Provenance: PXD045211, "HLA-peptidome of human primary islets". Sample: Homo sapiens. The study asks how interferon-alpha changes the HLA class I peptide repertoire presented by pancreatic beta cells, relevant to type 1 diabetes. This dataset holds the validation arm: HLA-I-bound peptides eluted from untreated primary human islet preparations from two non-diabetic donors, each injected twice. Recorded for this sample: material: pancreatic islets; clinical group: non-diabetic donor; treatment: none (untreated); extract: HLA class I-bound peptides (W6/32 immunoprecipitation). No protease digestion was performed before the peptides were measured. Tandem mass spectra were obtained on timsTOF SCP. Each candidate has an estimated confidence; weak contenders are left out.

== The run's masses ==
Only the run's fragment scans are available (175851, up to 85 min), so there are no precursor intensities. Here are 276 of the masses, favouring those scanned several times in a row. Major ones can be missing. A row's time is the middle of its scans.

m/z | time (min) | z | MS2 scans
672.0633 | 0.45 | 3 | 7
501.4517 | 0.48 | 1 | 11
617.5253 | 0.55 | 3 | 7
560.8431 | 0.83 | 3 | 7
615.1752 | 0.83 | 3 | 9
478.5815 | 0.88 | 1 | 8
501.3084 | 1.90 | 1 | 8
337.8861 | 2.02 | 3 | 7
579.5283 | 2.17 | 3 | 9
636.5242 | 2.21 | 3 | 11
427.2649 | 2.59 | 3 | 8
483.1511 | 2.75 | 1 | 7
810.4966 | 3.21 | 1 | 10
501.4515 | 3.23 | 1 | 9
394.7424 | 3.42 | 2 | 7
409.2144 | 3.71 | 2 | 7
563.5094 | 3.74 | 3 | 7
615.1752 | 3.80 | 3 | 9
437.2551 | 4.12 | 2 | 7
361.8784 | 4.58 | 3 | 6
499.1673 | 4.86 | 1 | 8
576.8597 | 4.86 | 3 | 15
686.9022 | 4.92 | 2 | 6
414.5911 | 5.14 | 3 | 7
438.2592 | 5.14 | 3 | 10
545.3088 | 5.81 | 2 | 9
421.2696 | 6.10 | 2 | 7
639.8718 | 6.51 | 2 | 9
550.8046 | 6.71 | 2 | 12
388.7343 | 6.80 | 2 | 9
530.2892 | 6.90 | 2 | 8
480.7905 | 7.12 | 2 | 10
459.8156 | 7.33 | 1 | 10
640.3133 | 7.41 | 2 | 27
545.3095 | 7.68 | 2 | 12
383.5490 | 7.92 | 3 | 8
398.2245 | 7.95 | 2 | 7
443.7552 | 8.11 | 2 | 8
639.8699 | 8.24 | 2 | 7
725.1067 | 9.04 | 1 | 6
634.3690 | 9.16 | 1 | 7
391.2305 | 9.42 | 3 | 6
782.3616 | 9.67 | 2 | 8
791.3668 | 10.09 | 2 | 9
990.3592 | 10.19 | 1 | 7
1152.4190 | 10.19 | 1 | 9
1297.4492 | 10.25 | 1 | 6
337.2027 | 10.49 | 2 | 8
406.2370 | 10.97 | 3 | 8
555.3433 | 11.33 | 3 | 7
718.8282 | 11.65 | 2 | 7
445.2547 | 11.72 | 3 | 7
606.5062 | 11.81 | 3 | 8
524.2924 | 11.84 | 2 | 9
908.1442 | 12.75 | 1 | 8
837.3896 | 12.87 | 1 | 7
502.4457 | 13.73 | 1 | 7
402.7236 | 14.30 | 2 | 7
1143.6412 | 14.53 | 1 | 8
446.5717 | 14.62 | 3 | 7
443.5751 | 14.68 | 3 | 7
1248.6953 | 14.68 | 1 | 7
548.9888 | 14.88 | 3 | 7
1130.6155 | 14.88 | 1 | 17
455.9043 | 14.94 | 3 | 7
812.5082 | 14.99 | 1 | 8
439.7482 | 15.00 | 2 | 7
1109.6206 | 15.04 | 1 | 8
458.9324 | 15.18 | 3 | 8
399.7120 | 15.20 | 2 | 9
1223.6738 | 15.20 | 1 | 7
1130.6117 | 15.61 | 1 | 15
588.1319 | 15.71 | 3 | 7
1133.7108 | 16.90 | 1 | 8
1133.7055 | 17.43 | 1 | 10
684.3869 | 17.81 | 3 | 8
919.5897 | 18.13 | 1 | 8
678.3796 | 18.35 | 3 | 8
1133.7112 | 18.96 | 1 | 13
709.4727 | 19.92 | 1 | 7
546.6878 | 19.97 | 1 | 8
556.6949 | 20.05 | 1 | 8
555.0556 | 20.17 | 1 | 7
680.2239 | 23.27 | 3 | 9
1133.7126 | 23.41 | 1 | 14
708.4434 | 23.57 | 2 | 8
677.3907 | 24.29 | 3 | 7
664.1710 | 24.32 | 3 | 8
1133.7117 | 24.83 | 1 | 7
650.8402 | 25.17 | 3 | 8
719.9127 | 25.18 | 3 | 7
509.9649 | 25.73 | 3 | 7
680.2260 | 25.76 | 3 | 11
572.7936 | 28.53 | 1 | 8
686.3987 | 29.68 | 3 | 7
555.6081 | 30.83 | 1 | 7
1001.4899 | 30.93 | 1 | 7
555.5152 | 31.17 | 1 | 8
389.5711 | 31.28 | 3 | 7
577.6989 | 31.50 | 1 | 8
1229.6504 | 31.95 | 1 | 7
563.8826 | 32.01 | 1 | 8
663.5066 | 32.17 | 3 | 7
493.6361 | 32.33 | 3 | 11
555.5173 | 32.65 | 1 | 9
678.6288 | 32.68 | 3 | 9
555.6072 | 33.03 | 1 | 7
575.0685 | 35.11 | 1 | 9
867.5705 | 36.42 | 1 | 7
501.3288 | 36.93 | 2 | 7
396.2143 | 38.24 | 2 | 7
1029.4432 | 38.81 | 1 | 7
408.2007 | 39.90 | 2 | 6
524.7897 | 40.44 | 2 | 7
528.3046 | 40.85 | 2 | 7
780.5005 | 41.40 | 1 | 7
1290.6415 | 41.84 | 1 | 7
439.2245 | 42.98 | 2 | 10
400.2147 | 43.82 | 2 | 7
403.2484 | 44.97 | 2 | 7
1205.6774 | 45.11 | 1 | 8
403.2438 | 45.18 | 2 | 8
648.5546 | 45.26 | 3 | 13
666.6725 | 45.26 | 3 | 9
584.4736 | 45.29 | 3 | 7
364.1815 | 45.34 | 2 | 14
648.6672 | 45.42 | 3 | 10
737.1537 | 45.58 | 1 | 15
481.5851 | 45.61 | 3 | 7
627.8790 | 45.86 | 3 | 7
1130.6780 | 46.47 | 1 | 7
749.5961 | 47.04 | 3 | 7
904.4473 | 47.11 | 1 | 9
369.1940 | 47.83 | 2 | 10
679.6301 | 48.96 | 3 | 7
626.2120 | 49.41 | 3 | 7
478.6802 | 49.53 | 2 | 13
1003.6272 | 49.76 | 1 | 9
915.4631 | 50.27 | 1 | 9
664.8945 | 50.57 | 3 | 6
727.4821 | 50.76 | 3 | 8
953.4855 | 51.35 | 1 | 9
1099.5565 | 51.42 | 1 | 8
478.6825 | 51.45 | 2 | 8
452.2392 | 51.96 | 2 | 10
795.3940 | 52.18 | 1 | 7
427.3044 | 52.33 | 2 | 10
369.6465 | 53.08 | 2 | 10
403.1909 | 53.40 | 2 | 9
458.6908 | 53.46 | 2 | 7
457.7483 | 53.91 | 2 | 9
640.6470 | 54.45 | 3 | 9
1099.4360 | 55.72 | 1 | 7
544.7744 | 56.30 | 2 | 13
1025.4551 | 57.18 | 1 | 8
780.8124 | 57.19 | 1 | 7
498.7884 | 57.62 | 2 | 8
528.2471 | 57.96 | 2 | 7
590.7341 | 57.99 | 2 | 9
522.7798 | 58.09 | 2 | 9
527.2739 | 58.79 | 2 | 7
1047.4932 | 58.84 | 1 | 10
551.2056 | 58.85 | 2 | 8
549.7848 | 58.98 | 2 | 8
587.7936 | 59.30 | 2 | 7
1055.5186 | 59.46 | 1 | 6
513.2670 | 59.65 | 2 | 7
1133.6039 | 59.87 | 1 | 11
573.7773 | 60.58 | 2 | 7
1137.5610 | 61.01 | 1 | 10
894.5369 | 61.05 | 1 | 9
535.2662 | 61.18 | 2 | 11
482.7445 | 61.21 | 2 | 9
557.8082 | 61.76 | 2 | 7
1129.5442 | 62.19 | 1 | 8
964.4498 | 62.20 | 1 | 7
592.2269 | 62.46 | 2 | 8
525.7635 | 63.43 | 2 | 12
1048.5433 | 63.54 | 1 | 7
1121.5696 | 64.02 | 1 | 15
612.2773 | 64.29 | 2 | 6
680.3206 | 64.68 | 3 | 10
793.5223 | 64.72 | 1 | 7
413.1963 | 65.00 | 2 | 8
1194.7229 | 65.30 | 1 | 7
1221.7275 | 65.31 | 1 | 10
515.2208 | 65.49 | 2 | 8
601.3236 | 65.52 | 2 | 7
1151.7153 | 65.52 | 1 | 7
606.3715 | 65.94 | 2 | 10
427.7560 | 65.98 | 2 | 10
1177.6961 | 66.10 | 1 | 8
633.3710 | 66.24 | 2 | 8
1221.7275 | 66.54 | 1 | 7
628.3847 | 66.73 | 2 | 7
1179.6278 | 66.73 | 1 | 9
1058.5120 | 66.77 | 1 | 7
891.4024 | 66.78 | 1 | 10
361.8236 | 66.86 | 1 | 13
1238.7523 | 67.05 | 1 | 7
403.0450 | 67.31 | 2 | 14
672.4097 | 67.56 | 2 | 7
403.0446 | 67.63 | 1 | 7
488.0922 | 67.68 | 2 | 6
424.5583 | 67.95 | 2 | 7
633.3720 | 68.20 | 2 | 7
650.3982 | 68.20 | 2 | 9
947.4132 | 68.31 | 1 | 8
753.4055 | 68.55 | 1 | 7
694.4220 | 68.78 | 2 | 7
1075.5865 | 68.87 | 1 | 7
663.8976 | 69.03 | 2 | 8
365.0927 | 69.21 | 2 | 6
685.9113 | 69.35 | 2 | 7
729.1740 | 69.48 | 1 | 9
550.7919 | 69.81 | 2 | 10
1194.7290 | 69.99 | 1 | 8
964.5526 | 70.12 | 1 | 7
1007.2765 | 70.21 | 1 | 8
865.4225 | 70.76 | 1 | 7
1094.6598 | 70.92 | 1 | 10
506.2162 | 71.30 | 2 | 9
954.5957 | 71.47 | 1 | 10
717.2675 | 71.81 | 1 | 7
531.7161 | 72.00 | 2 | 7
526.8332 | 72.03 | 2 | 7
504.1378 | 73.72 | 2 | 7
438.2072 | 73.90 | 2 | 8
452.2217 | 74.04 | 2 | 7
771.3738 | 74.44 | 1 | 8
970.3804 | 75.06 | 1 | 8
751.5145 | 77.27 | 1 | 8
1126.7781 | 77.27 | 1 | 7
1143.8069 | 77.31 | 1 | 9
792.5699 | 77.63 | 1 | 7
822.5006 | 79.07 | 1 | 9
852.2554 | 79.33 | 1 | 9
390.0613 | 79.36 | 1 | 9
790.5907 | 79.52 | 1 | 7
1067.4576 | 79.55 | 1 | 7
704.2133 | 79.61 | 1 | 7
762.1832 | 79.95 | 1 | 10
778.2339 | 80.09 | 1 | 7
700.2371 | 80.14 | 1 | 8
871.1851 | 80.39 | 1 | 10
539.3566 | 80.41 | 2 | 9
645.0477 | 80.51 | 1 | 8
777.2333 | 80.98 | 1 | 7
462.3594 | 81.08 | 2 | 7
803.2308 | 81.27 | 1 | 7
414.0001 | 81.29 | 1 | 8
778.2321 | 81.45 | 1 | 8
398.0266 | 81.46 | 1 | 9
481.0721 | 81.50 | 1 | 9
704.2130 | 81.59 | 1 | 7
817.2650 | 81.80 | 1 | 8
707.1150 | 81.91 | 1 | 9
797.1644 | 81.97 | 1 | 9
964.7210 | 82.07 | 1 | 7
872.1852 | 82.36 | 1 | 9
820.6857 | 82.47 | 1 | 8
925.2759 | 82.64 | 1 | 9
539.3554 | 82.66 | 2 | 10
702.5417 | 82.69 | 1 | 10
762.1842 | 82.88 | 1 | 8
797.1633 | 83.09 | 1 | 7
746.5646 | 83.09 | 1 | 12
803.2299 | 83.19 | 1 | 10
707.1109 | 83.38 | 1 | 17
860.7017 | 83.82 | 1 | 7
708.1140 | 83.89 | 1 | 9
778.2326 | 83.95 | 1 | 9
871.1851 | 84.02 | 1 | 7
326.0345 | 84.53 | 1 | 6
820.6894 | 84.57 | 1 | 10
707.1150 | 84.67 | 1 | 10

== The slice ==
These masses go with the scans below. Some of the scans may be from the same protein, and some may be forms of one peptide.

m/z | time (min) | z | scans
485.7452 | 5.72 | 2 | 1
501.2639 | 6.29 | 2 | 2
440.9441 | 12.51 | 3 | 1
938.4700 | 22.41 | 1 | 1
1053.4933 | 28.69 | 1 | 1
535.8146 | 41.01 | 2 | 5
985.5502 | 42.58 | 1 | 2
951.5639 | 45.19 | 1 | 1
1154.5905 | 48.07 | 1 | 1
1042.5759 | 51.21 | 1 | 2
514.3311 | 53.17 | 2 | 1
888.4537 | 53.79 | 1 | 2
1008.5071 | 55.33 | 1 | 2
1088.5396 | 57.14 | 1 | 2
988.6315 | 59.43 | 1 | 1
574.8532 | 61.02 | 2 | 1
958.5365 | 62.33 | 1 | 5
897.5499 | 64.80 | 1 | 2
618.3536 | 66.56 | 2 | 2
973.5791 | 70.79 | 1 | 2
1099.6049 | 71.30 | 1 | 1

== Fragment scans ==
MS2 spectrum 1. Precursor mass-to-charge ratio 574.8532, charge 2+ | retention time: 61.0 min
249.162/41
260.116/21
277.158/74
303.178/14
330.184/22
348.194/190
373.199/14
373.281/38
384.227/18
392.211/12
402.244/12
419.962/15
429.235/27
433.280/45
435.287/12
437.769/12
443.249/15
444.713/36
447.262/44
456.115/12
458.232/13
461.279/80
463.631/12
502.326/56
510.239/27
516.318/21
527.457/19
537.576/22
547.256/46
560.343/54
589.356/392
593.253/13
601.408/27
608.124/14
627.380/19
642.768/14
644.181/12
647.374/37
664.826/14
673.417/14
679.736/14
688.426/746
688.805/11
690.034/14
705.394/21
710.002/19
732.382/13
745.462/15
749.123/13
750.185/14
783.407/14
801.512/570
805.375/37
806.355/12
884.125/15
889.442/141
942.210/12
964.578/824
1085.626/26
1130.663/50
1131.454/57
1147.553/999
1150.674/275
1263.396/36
Ion assignments:
ion	m/z
y3	373.281
y4	502.326
y5	589.356
y6	688.426
y7	801.512
y8	964.578
b3	348.194
b4	461.279
b5	560.343
b6	647.374
b3-18	330.184
a4	433.280
int LY-28	249.162
int LY	277.158
int LVSE	429.235
int SEIL	443.249
Best hit: ALYLVSEILK
Match confidence: 0.99
Also possible: none
Source protein: CCAAT/enhancer-binding protein zeta (CEBPZ, Q03701)

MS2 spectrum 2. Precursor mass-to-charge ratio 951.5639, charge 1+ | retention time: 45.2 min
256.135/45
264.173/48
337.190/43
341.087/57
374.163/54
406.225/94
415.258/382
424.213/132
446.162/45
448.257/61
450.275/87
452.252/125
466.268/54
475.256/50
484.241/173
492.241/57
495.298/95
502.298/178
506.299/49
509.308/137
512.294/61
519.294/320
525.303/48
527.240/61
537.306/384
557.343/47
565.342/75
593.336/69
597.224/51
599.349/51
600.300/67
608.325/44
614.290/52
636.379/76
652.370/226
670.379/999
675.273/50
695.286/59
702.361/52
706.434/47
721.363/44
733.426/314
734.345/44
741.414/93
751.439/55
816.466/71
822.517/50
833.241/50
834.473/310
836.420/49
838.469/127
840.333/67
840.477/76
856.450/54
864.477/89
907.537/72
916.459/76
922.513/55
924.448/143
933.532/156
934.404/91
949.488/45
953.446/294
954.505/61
Ion assignments:
ion	m/z
y4	415.258
y7	670.379
y8	741.414
y9	838.469
b5	450.275
b6	537.306
b8	733.426
b9	834.473
y7-18	652.370
b6-18	519.294
b9-18	816.466
a6	509.308
precursor-18	933.532
int PAS	256.135
int PAPA	337.190
int PASPV	452.252
Best hit: LPAPASPVTV
Match confidence: 0.99
Also possible: none
Source protein: Claudin-23 (CLDN23, Q96B33)

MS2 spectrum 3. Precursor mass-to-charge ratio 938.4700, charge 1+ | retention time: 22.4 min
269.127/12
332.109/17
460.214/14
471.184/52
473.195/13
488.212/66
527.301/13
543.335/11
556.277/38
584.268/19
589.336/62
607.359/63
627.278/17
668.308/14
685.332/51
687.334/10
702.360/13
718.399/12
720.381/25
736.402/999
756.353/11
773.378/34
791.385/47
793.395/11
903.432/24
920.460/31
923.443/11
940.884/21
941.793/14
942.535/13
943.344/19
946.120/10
Ion assignments:
ion	m/z
y5	607.359
y6	736.402
b3	332.109
b4	488.212
b7	773.378
y6-18	718.399
b4-17	471.184
b5-17	584.268
b7-17	756.353
a4	460.214
precursor-18	920.460
Best hit: SDERLTAF
Match confidence: 0.95
Also possible: none
Source protein: NADH dehydrogenase [ubiquinone] 1 beta subcomplex subunit 1 (NDUFB1, O75438)

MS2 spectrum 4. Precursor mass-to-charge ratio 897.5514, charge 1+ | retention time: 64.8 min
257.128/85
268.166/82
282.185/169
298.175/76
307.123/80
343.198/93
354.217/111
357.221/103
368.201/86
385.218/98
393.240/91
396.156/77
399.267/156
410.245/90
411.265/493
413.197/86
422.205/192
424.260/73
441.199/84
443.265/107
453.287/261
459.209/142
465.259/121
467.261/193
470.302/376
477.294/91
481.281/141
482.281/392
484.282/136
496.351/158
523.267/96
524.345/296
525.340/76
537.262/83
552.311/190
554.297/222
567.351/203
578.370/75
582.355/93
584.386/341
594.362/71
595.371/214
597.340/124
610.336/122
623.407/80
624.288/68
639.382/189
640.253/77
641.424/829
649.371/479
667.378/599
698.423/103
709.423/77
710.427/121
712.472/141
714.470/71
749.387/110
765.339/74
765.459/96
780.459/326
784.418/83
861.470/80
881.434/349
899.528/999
Ion assignments:
ion	m/z
y6	641.424
y7	712.472
b3	257.128
b5	467.261
b6	554.297
b7	667.378
b8	780.459
y6-18	623.407
b6-17	537.262
b7-18	649.371
a7	639.382
int APL	282.185
int PLS	298.175
int QAPL	410.245
int PLSL	411.265
int PLSLL	524.345
int PLSLL+i	525.340
Best hit: GQAPLSLLV
Match confidence: 0.99
Also possible: none
Source protein: Vitamin D-binding protein (GC, P02774)

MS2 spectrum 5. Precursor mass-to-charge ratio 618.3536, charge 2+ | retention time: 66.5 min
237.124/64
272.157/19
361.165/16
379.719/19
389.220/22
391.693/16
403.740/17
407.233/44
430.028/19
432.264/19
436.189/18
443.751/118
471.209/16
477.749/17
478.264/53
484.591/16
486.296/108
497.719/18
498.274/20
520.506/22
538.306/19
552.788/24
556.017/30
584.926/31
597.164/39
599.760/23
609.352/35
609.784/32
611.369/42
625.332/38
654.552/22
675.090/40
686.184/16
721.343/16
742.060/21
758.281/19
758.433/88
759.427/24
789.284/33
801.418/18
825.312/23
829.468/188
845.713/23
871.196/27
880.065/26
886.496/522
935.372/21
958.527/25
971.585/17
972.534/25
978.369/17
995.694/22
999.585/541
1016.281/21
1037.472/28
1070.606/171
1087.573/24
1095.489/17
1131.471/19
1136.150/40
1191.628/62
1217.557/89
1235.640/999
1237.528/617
Ion assignments:
ion	m/z
y2	237.124
y4	407.233
y5	478.264
y6	625.332
b5	498.274
b6	611.369
b7	758.433
b7(2+)	379.719
b8	829.468
b9	886.496
b9(2+)	443.751
b10	999.585
b11	1070.606
y4-18	389.220
a10	971.585
precursor-18(2+)	609.352
b7+i	759.427
Best hit: RNGGLIFAGLAF
Match confidence: 0.99
Also possible: none
Source protein: Sodium/potassium-transporting ATPase subunit gamma (FXYD2, P54710)

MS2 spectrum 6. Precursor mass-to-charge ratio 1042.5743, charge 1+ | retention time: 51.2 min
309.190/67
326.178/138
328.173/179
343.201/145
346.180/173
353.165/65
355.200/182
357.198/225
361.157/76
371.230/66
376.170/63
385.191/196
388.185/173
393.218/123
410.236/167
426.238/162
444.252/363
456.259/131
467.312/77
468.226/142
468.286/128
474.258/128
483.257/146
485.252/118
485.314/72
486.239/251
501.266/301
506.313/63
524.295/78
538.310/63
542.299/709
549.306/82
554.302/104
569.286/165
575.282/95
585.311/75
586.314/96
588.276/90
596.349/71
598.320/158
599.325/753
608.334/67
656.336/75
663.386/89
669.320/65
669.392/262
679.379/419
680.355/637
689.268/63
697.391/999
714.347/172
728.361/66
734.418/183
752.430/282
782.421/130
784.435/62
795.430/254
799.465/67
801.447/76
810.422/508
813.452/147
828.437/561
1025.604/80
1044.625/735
Ion assignments:
ion	m/z
y3	346.180
y5	542.299
y6	599.325
y8	813.452
b3	343.201
b4	444.252
b5	501.266
b6	598.320
b7	697.391
b8	828.437
y3-18	328.173
y8-18	795.430
b5-18	483.257
b7-18	679.379
b7-17	680.355
b8-18	810.422
a7	669.392
int TGPV	355.200
int GPVM	385.191
Best hit: TQLTGPVMPV
Match confidence: 0.99
Also possible: none
Source protein: Large ribosomal subunit protein eL13 (RPL13, P26373)

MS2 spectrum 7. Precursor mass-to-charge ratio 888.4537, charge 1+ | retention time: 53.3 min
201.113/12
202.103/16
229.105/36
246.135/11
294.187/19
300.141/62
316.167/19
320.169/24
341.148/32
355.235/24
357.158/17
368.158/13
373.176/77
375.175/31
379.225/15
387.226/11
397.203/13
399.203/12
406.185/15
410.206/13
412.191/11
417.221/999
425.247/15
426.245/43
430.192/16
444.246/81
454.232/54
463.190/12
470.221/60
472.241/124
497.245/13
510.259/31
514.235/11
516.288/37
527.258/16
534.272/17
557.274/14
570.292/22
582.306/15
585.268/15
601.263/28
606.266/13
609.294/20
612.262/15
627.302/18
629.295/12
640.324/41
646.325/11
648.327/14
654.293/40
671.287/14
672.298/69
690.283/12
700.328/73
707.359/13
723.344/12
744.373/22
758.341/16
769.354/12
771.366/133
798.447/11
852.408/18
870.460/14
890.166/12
Ion assignments:
ion	m/z
y3	320.169
y4	417.221
y5	516.288
y7	744.373
b4	373.176
b5	472.241
b7	700.328
b8	771.366
y4-18	399.203
b5-18	454.232
a5	444.246
precursor-18	870.460
int PM	229.105
int PMA	300.141
int LDVP	425.247
Best hit: GSLDVPMAV
Match confidence: 0.99
Also possible: none
Source protein: GRB10-interacting GYF protein 1 (GIGYF1, O75420)

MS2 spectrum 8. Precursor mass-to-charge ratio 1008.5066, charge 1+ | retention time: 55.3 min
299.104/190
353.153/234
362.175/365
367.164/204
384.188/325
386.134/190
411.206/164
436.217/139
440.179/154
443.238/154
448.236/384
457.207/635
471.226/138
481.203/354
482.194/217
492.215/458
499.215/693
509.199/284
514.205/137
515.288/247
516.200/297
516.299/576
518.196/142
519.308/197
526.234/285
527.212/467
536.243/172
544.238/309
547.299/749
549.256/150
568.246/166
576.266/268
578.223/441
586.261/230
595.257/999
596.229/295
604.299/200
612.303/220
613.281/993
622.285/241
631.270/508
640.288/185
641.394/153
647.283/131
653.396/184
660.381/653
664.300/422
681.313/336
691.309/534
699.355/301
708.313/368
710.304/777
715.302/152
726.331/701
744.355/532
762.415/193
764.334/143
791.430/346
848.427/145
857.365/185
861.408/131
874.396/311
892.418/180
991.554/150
Ion assignments:
ion	m/z
b4	457.207
b5	544.238
b6	631.270
b7	744.355
y7-17	764.334
b4-17	440.179
b5-18	526.234
b5-17	527.212
b6-18	613.281
b7-18	726.331
b8-17	874.396
Best hit: NLNDSSLFV
Match confidence: 0.99
Also possible: none
Source protein: CCAAT/enhancer-binding protein zeta (CEBPZ, Q03701)

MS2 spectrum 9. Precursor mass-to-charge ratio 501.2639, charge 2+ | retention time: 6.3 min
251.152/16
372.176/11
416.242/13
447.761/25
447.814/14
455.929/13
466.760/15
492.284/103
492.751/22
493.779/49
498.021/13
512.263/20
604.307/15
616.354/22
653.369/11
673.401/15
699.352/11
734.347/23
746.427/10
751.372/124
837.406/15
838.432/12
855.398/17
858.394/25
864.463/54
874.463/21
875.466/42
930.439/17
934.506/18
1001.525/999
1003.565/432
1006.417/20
Ion assignments:
ion	m/z
y6	604.307
y7	751.372
y8	864.463
b2	251.152
b5	512.263
b8	855.398
y7-17	734.347
b8-18	837.406
precursor-17(2+)	492.751
precursor	1001.525
Best hit: HLFGGQSQK
Match confidence: 0.90
Also possible: none
Source protein: KICSTOR subunit 2 (KICS2, Q96MD2)

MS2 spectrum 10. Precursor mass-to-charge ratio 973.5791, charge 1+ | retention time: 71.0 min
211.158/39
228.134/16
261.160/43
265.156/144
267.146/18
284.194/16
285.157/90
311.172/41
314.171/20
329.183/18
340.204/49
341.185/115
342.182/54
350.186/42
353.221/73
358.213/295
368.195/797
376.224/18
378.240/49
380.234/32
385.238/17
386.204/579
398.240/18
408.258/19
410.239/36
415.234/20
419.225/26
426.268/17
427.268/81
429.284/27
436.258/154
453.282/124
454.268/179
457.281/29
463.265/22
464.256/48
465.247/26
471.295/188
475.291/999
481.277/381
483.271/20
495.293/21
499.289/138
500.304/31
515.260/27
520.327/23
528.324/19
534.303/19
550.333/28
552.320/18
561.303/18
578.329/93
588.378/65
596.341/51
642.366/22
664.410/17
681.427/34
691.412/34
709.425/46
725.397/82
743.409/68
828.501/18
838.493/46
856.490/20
Ion assignments:
ion	m/z
y2	265.156
y3	378.240
y4	475.291
y5	588.378
b3	285.157
b4	386.204
b5	499.289
b6	596.341
b7	709.425
b8	856.490
y4-18	457.281
b4-18	368.195
b5-18	481.277
b6-18	578.329
b7-18	691.412
b8-18	838.493
a4	358.213
a5	471.295
a7	681.427
a8	828.501
int LN	228.134
int LF	261.160
int LNT-18	311.172
int LNT	329.183
Best hit: GLNTIPLFV
Match confidence: 0.99
Also possible: none
Source protein: Catenin beta-1 (CTNNB1, P35222)

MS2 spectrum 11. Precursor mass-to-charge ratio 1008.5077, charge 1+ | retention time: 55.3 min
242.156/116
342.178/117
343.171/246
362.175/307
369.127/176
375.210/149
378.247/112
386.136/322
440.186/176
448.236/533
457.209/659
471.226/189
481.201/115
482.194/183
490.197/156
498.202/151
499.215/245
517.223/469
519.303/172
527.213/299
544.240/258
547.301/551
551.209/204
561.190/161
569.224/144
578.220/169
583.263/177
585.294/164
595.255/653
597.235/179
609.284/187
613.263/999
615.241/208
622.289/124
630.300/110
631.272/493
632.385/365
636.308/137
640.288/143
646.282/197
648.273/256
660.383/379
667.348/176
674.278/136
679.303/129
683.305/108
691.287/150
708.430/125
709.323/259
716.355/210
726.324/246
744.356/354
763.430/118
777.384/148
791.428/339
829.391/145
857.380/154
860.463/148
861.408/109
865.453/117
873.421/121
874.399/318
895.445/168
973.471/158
Same precursor as scan 8 and at about the same time. Shared peaks include scan 8's b4, b5, b6 and b7.
Ion assignments:
ion	m/z
y3	378.247
y6	667.348
b3	342.178
b4	457.209
b5	544.240
b6	631.272
b7	744.356
b4-17	440.186
b5-17	527.213
b6-18	613.263
b8-18	873.421
b8-17	874.399
a7	716.355
Best hit: NLNDSSLFV
Match confidence: 0.99
Also possible: none
Source protein: CCAAT/enhancer-binding protein zeta (CEBPZ, Q03701)

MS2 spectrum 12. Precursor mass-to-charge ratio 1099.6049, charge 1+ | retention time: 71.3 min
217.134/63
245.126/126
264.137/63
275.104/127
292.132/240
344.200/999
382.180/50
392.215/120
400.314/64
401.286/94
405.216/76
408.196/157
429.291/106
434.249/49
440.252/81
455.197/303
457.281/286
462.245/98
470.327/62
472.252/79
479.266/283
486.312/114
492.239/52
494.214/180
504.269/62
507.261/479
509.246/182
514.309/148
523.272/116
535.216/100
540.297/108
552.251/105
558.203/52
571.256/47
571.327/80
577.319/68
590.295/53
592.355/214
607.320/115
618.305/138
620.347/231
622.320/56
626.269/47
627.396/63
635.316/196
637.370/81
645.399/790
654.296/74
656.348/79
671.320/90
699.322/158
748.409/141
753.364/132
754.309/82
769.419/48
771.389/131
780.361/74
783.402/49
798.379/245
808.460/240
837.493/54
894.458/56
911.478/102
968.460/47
Ion assignments:
ion	m/z
y4	401.286
y6	645.399
y7	808.460
b2	292.132
b3	455.197
b4	552.251
b5	699.322
b6	798.379
b7	911.478
b4-17	535.216
b6-18	780.361
b7-17	894.458
a2	264.137
a5	671.320
int PFV	344.200
int YPF	408.196
int PFVL	457.281
int YPFV	507.261
int PFVLG	514.309
Best hit: YQYPFVLGL
Match confidence: 0.99
Also possible: none
Source protein: Sphingosine-1-phosphate phosphatase 2 (SGPP2, Q8IWX5)

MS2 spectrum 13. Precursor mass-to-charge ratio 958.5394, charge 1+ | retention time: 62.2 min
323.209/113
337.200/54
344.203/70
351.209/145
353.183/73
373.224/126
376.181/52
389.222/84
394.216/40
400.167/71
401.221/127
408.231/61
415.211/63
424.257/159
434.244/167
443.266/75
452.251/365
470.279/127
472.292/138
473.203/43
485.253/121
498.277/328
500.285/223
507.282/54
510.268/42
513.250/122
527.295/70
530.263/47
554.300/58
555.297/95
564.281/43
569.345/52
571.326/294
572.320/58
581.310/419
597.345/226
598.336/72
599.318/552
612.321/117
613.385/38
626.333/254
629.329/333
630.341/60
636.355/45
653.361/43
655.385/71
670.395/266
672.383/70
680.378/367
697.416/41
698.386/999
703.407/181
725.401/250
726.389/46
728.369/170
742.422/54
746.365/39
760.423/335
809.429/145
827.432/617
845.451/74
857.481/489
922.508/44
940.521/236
Ion assignments:
ion	m/z
y4	507.282
y6	703.407
y7	760.423
y8	857.481
b4	353.183
b5	452.251
b6	599.318
b7	698.386
b8	827.432
y7-18	742.422
b5-18	434.244
b6-18	581.310
b7-18	680.378
b8-18	809.429
a5	424.257
a6	571.326
a7	670.395
precursor-18	940.521
int PVF	344.203
int PGPV	351.209
int FVE	376.181
int GPVF	401.221
int PVFV	443.266
int PGPVF	498.277
int PGPVFV	597.345
a6+i	572.320
Best hit: TPGPVFVEL
Match confidence: 0.99
Also possible: none
Source protein: 2-hydroxyacyl-CoA lyase 2 (ILVBL, A1L0T0)

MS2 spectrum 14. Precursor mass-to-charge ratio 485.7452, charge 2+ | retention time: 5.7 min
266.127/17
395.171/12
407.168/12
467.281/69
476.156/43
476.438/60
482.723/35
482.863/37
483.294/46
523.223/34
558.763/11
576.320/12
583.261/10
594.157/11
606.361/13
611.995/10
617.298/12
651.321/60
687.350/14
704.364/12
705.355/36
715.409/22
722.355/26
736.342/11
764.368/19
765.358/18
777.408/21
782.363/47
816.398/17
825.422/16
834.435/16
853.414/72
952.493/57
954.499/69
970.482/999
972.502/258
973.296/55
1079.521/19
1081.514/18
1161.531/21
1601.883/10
Ion assignments:
ion	m/z
y6	576.320
y7	705.355
b2	266.127
b3	395.171
b5	523.223
b6	651.321
b7	782.363
b8	853.414
y7-18	687.350
y8-17	816.398
b7-18	764.368
b7-17	765.358
precursor	970.482
Best hit: HQEGAKMAV
Match confidence: 0.99
Also possible: none
Source protein: Catenin beta-1 (CTNNB1, P35222)

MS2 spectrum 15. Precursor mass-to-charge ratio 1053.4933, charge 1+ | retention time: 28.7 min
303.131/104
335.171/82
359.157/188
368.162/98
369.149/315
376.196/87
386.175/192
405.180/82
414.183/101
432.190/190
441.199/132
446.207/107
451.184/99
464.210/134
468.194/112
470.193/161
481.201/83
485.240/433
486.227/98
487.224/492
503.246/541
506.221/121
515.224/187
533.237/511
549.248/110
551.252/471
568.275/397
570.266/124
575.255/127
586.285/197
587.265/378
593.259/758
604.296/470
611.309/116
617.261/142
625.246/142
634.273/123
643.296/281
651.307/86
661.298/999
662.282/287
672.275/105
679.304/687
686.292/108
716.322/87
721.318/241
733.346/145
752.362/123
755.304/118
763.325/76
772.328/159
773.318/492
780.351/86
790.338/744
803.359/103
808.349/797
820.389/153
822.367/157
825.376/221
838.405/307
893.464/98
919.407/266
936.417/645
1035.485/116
Ion assignments:
ion	m/z
y4	503.246
y5	604.296
y7	838.405
b3	303.131
b5	551.252
b6	679.304
b7	808.349
b8	936.417
y4-18	485.240
y4-17	486.227
y5-18	586.285
y5-17	587.265
y6-18	733.346
y7-18	820.389
b4-18	432.190
b5-18	533.237
b6-18	661.298
b6-17	662.282
b7-18	790.338
b8-17	919.407
a6	651.307
a7	780.351
precursor-18	1035.485
int TQE	359.157
int QEQ-18	368.162
int QEQ	386.175
int QSFT	464.210
int TQEQ	487.224
int FTQE	506.221
Best hit: SQSFTQEQV
Match confidence: 0.99
Also possible: none
Source protein: Catenin beta-1 (CTNNB1, P35222)

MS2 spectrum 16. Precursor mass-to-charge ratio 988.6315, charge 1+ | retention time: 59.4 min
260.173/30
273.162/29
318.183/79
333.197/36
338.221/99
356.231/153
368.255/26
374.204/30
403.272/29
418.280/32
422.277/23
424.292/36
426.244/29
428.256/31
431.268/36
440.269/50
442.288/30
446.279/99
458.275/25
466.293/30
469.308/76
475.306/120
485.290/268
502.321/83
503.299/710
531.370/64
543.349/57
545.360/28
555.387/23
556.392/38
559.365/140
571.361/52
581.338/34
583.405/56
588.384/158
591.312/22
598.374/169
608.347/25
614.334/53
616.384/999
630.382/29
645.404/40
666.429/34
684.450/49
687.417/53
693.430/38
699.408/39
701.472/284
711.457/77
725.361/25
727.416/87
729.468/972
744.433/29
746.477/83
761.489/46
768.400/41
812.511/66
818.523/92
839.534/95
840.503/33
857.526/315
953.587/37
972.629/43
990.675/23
Ion assignments:
ion	m/z
y6	761.489
y7	818.523
b4	356.231
b5	503.299
b6	616.384
b7	729.468
b8	857.526
y4-17	469.308
b4-18	338.221
b5-18	485.290
b6-18	598.374
b7-18	711.457
b8-17	840.503
a5	475.306
a6	588.384
a7	701.472
int GKF	333.197
int LGKF	446.279
Best hit: GLGKFLIQI
Match confidence: 0.99
Also possible: none
Source protein: N-alpha-acetyltransferase 40 (NAA40, Q86UY6)

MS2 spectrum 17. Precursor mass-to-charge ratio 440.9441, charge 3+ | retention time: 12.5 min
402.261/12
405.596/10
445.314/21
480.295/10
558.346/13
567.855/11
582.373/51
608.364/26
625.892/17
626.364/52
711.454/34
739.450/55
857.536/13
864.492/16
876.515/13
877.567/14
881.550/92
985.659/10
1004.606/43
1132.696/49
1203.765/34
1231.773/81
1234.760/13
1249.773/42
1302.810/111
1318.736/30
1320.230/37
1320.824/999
Ion assignments:
ion	m/z
y4	445.314
y5	582.373
b6	626.364
b7	739.450
b8	876.515
b9	1004.606
b10	1132.696
b11	1231.773
b4-18	480.295
b6-18	608.364
b10-17(2+)	558.346
a7	711.454
a11	1203.765
precursor	1320.824
Best hit: ELRVAGIHKKVA
Match confidence: 0.99
Also possible: none
Source protein: Large ribosomal subunit protein eL13 (RPL13, P26373)

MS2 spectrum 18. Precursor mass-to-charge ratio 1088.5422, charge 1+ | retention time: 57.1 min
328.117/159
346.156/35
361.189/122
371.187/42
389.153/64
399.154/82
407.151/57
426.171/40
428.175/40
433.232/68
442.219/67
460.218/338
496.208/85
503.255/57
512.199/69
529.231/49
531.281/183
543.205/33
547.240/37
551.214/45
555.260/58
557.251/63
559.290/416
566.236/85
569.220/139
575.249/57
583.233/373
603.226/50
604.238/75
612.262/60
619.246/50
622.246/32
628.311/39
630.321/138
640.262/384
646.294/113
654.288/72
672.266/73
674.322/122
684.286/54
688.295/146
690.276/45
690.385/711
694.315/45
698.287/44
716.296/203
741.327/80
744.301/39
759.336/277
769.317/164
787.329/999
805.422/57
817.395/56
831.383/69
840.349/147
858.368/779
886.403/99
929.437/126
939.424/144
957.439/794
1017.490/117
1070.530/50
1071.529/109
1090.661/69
Ion assignments:
ion	m/z
y7	690.385
y8	805.422
y10	1017.490
b4	399.154
b5	496.208
b6	583.233
b7	640.262
b8	787.329
b9	858.368
b10	957.439
b7-18	622.246
b8-18	769.317
b9-18	840.349
b10-18	939.424
a7	612.262
a8	759.336
a10	929.437
precursor-18	1070.530
int PDD	328.117
int PSGFA	460.218
int PDDPS	512.199
int PSGFAV	559.290
int PDDPSG	569.220
Best hit: APDDPSGFAVL
Match confidence: 0.99
Also possible: none
Source protein: Sedoheptulokinase (SHPK, Q9UHJ6)

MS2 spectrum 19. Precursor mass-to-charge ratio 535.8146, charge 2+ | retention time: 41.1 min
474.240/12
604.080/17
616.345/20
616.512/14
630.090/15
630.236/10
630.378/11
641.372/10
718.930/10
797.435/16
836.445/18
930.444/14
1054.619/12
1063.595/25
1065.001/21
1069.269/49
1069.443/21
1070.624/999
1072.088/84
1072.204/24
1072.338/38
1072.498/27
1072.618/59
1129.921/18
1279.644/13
Ion assignments: no ion series assigned
Best hit: none found

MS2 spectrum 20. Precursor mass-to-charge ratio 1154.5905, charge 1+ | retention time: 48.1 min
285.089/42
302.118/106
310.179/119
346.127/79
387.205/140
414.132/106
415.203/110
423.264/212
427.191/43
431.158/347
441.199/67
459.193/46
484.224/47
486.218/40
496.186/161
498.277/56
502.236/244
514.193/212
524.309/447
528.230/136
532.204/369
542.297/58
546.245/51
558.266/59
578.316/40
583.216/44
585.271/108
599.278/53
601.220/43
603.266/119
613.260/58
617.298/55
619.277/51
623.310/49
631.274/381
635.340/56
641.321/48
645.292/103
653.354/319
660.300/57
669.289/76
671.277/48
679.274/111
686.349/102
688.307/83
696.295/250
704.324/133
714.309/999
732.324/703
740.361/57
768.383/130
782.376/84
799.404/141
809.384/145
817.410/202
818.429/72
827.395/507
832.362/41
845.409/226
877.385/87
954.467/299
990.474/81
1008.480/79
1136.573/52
Ion assignments:
ion	m/z
y2	310.179
y3	423.264
y4	524.309
y5	653.354
y6	768.383
y7	954.467
b3	387.205
b4	502.236
b5	631.274
b6	732.324
b7	845.409
b8	1008.480
y5-18	635.340
b4-18	484.224
b5-18	613.260
b6-18	714.309
b7-18	827.395
b8-18	990.474
a6	704.324
a7	817.410
precursor-18	1136.573
int WD	302.118
int DET	346.127
int IWD	415.203
int WDE	431.158
int WDET	532.204
Best hit: SIWDETLYK
Match confidence: 0.99
Also possible: none
Source protein: Ras-related GTP-binding protein A (RRAGA, Q7L523) (or a close relative)

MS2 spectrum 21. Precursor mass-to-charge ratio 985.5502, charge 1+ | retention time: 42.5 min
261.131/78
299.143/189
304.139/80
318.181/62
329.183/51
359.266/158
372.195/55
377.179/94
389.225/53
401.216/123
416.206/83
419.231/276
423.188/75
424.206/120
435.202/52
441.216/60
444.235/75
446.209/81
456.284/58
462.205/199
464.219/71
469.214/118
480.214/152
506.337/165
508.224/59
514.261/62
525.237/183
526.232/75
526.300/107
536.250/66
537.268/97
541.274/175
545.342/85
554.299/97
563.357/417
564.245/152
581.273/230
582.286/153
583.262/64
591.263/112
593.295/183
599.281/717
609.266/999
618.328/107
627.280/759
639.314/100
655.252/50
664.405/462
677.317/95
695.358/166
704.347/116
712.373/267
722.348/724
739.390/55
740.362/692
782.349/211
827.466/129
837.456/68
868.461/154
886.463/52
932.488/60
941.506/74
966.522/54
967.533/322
Ion assignments:
ion	m/z
y3	359.266
y4	506.337
y5	563.357
y6	664.405
y7	827.466
b4	423.188
b5	480.214
b6	627.280
b7	740.362
b8	868.461
b5-18	462.205
b6-18	609.266
b7-18	722.348
a6	599.281
a7	712.373
precursor-18	967.533
int GFI	318.181
int TGFI	419.231
int YTGF	469.214
Best hit: GTYTGFIKV
Match confidence: 0.99
Also possible: none
Source protein: Ras association domain-containing protein 5 (RASSF5, Q8WWW0)

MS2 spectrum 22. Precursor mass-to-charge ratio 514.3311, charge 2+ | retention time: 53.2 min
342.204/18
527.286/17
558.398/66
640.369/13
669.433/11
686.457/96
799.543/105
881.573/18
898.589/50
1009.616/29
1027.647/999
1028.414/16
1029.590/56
Ion assignments:
ion	m/z
y5	558.398
y6	686.457
y7	799.543
b3	342.204
b5	527.286
b6	640.369
y6-17	669.433
precursor	1027.647
Best hit: EVIQGLLKK
Match confidence: 0.99
Also possible: none
Source protein: Ras association domain-containing protein 5 (RASSF5, Q8WWW0)

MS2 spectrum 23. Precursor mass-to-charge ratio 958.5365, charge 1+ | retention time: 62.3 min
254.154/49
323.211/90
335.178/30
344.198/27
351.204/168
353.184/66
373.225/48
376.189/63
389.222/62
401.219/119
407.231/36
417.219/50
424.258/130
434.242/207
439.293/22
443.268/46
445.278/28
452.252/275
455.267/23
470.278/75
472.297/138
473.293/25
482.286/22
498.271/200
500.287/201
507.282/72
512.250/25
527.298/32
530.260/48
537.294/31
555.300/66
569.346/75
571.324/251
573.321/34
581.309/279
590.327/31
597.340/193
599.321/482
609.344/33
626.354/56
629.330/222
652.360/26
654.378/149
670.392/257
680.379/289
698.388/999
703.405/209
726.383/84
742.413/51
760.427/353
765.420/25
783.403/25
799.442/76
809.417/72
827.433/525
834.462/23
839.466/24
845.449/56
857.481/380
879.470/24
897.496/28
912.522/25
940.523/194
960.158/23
Same precursor as scan 13 and at about the same time. Shared peaks include scan 13's b5, b6, b7, b8, y4, y6, y7 and y8.
Ion assignments:
ion	m/z
y4	507.282
y6	703.405
y7	760.427
y8	857.481
b4	353.184
b5	452.252
b6	599.321
b7	698.388
b8	827.433
y7-18	742.413
y8-18	839.466
b5-18	434.242
b6-18	581.309
b7-18	680.379
b8-18	809.417
a5	424.258
a6	571.324
a7	670.392
a8	799.442
precursor-18	940.523
int GPV	254.154
int PVF	344.198
int PGPV	351.204
int FVE	376.189
int GPVF	401.219
int PVFV	443.268
int PGPVF	498.271
int PGPVFV	597.340
Best hit: TPGPVFVEL
Match confidence: 0.99
Also possible: none
Source protein: 2-hydroxyacyl-CoA lyase 2 (ILVBL, A1L0T0)

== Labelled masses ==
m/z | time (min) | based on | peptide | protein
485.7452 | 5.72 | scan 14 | HQEGAKMAV | CTNNB1
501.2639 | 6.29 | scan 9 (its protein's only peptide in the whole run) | HLFGGQSQK | KICS2 (rests on one peptide)
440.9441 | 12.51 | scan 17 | ELRVAGIHKKVA | RPL13
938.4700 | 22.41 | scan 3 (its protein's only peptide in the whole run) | SDERLTAF | NDUFB1 (rests on one peptide)
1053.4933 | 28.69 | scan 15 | SQSFTQEQV | CTNNB1
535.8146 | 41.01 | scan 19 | unassigned | -
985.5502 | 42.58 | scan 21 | GTYTGFIKV | RASSF5
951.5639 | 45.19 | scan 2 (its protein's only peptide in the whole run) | LPAPASPVTV | CLDN23 (rests on one peptide)
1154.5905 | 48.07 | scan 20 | SIWDETLYK | RRAGA (or a close relative)
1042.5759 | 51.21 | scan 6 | TQLTGPVMPV | RPL13
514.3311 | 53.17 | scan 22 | EVIQGLLKK | RASSF5
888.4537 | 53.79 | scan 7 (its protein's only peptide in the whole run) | GSLDVPMAV | GIGYF1 (rests on one peptide)
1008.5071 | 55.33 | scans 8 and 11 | NLNDSSLFV | CEBPZ
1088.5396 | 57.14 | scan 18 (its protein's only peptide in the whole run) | APDDPSGFAVL | SHPK (rests on one peptide)
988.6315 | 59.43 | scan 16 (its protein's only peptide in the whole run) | GLGKFLIQI | NAA40 (rests on one peptide)
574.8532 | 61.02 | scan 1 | ALYLVSEILK | CEBPZ
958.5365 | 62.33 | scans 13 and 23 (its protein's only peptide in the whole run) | TPGPVFVEL | ILVBL (rests on one peptide)
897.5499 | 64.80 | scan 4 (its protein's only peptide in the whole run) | GQAPLSLLV | GC (rests on one peptide)
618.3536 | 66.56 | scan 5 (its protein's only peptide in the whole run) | RNGGLIFAGLAF | FXYD2 (rests on one peptide)
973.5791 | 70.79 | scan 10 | GLNTIPLFV | CTNNB1
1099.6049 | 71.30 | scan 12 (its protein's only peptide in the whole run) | YQYPFVLGL | SGPP2 (rests on one peptide)

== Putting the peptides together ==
- Scans 1, 8 and 11: 2 peptides of CCAAT/enhancer-binding protein zeta (CEBPZ, Q03701). These scans cover residues 605-614 and 969-977 of its 1054 residues.
- Scans 6 and 17: 2 peptides of Large ribosomal subunit protein eL13 (RPL13, P26373). These scans cover residues 80-91 and 148-157 of its 211 residues.
- Scans 10, 14 and 15: 3 peptides of Catenin beta-1 (CTNNB1, P35222). These scans cover residues 71-79, 265-273 and 592-600 of its 781 residues.
- Scans 21 and 22: 2 peptides of Ras association domain-containing protein 5 (RASSF5, Q8WWW0). These scans cover residues 234-242 and 300-308 of its 418 residues.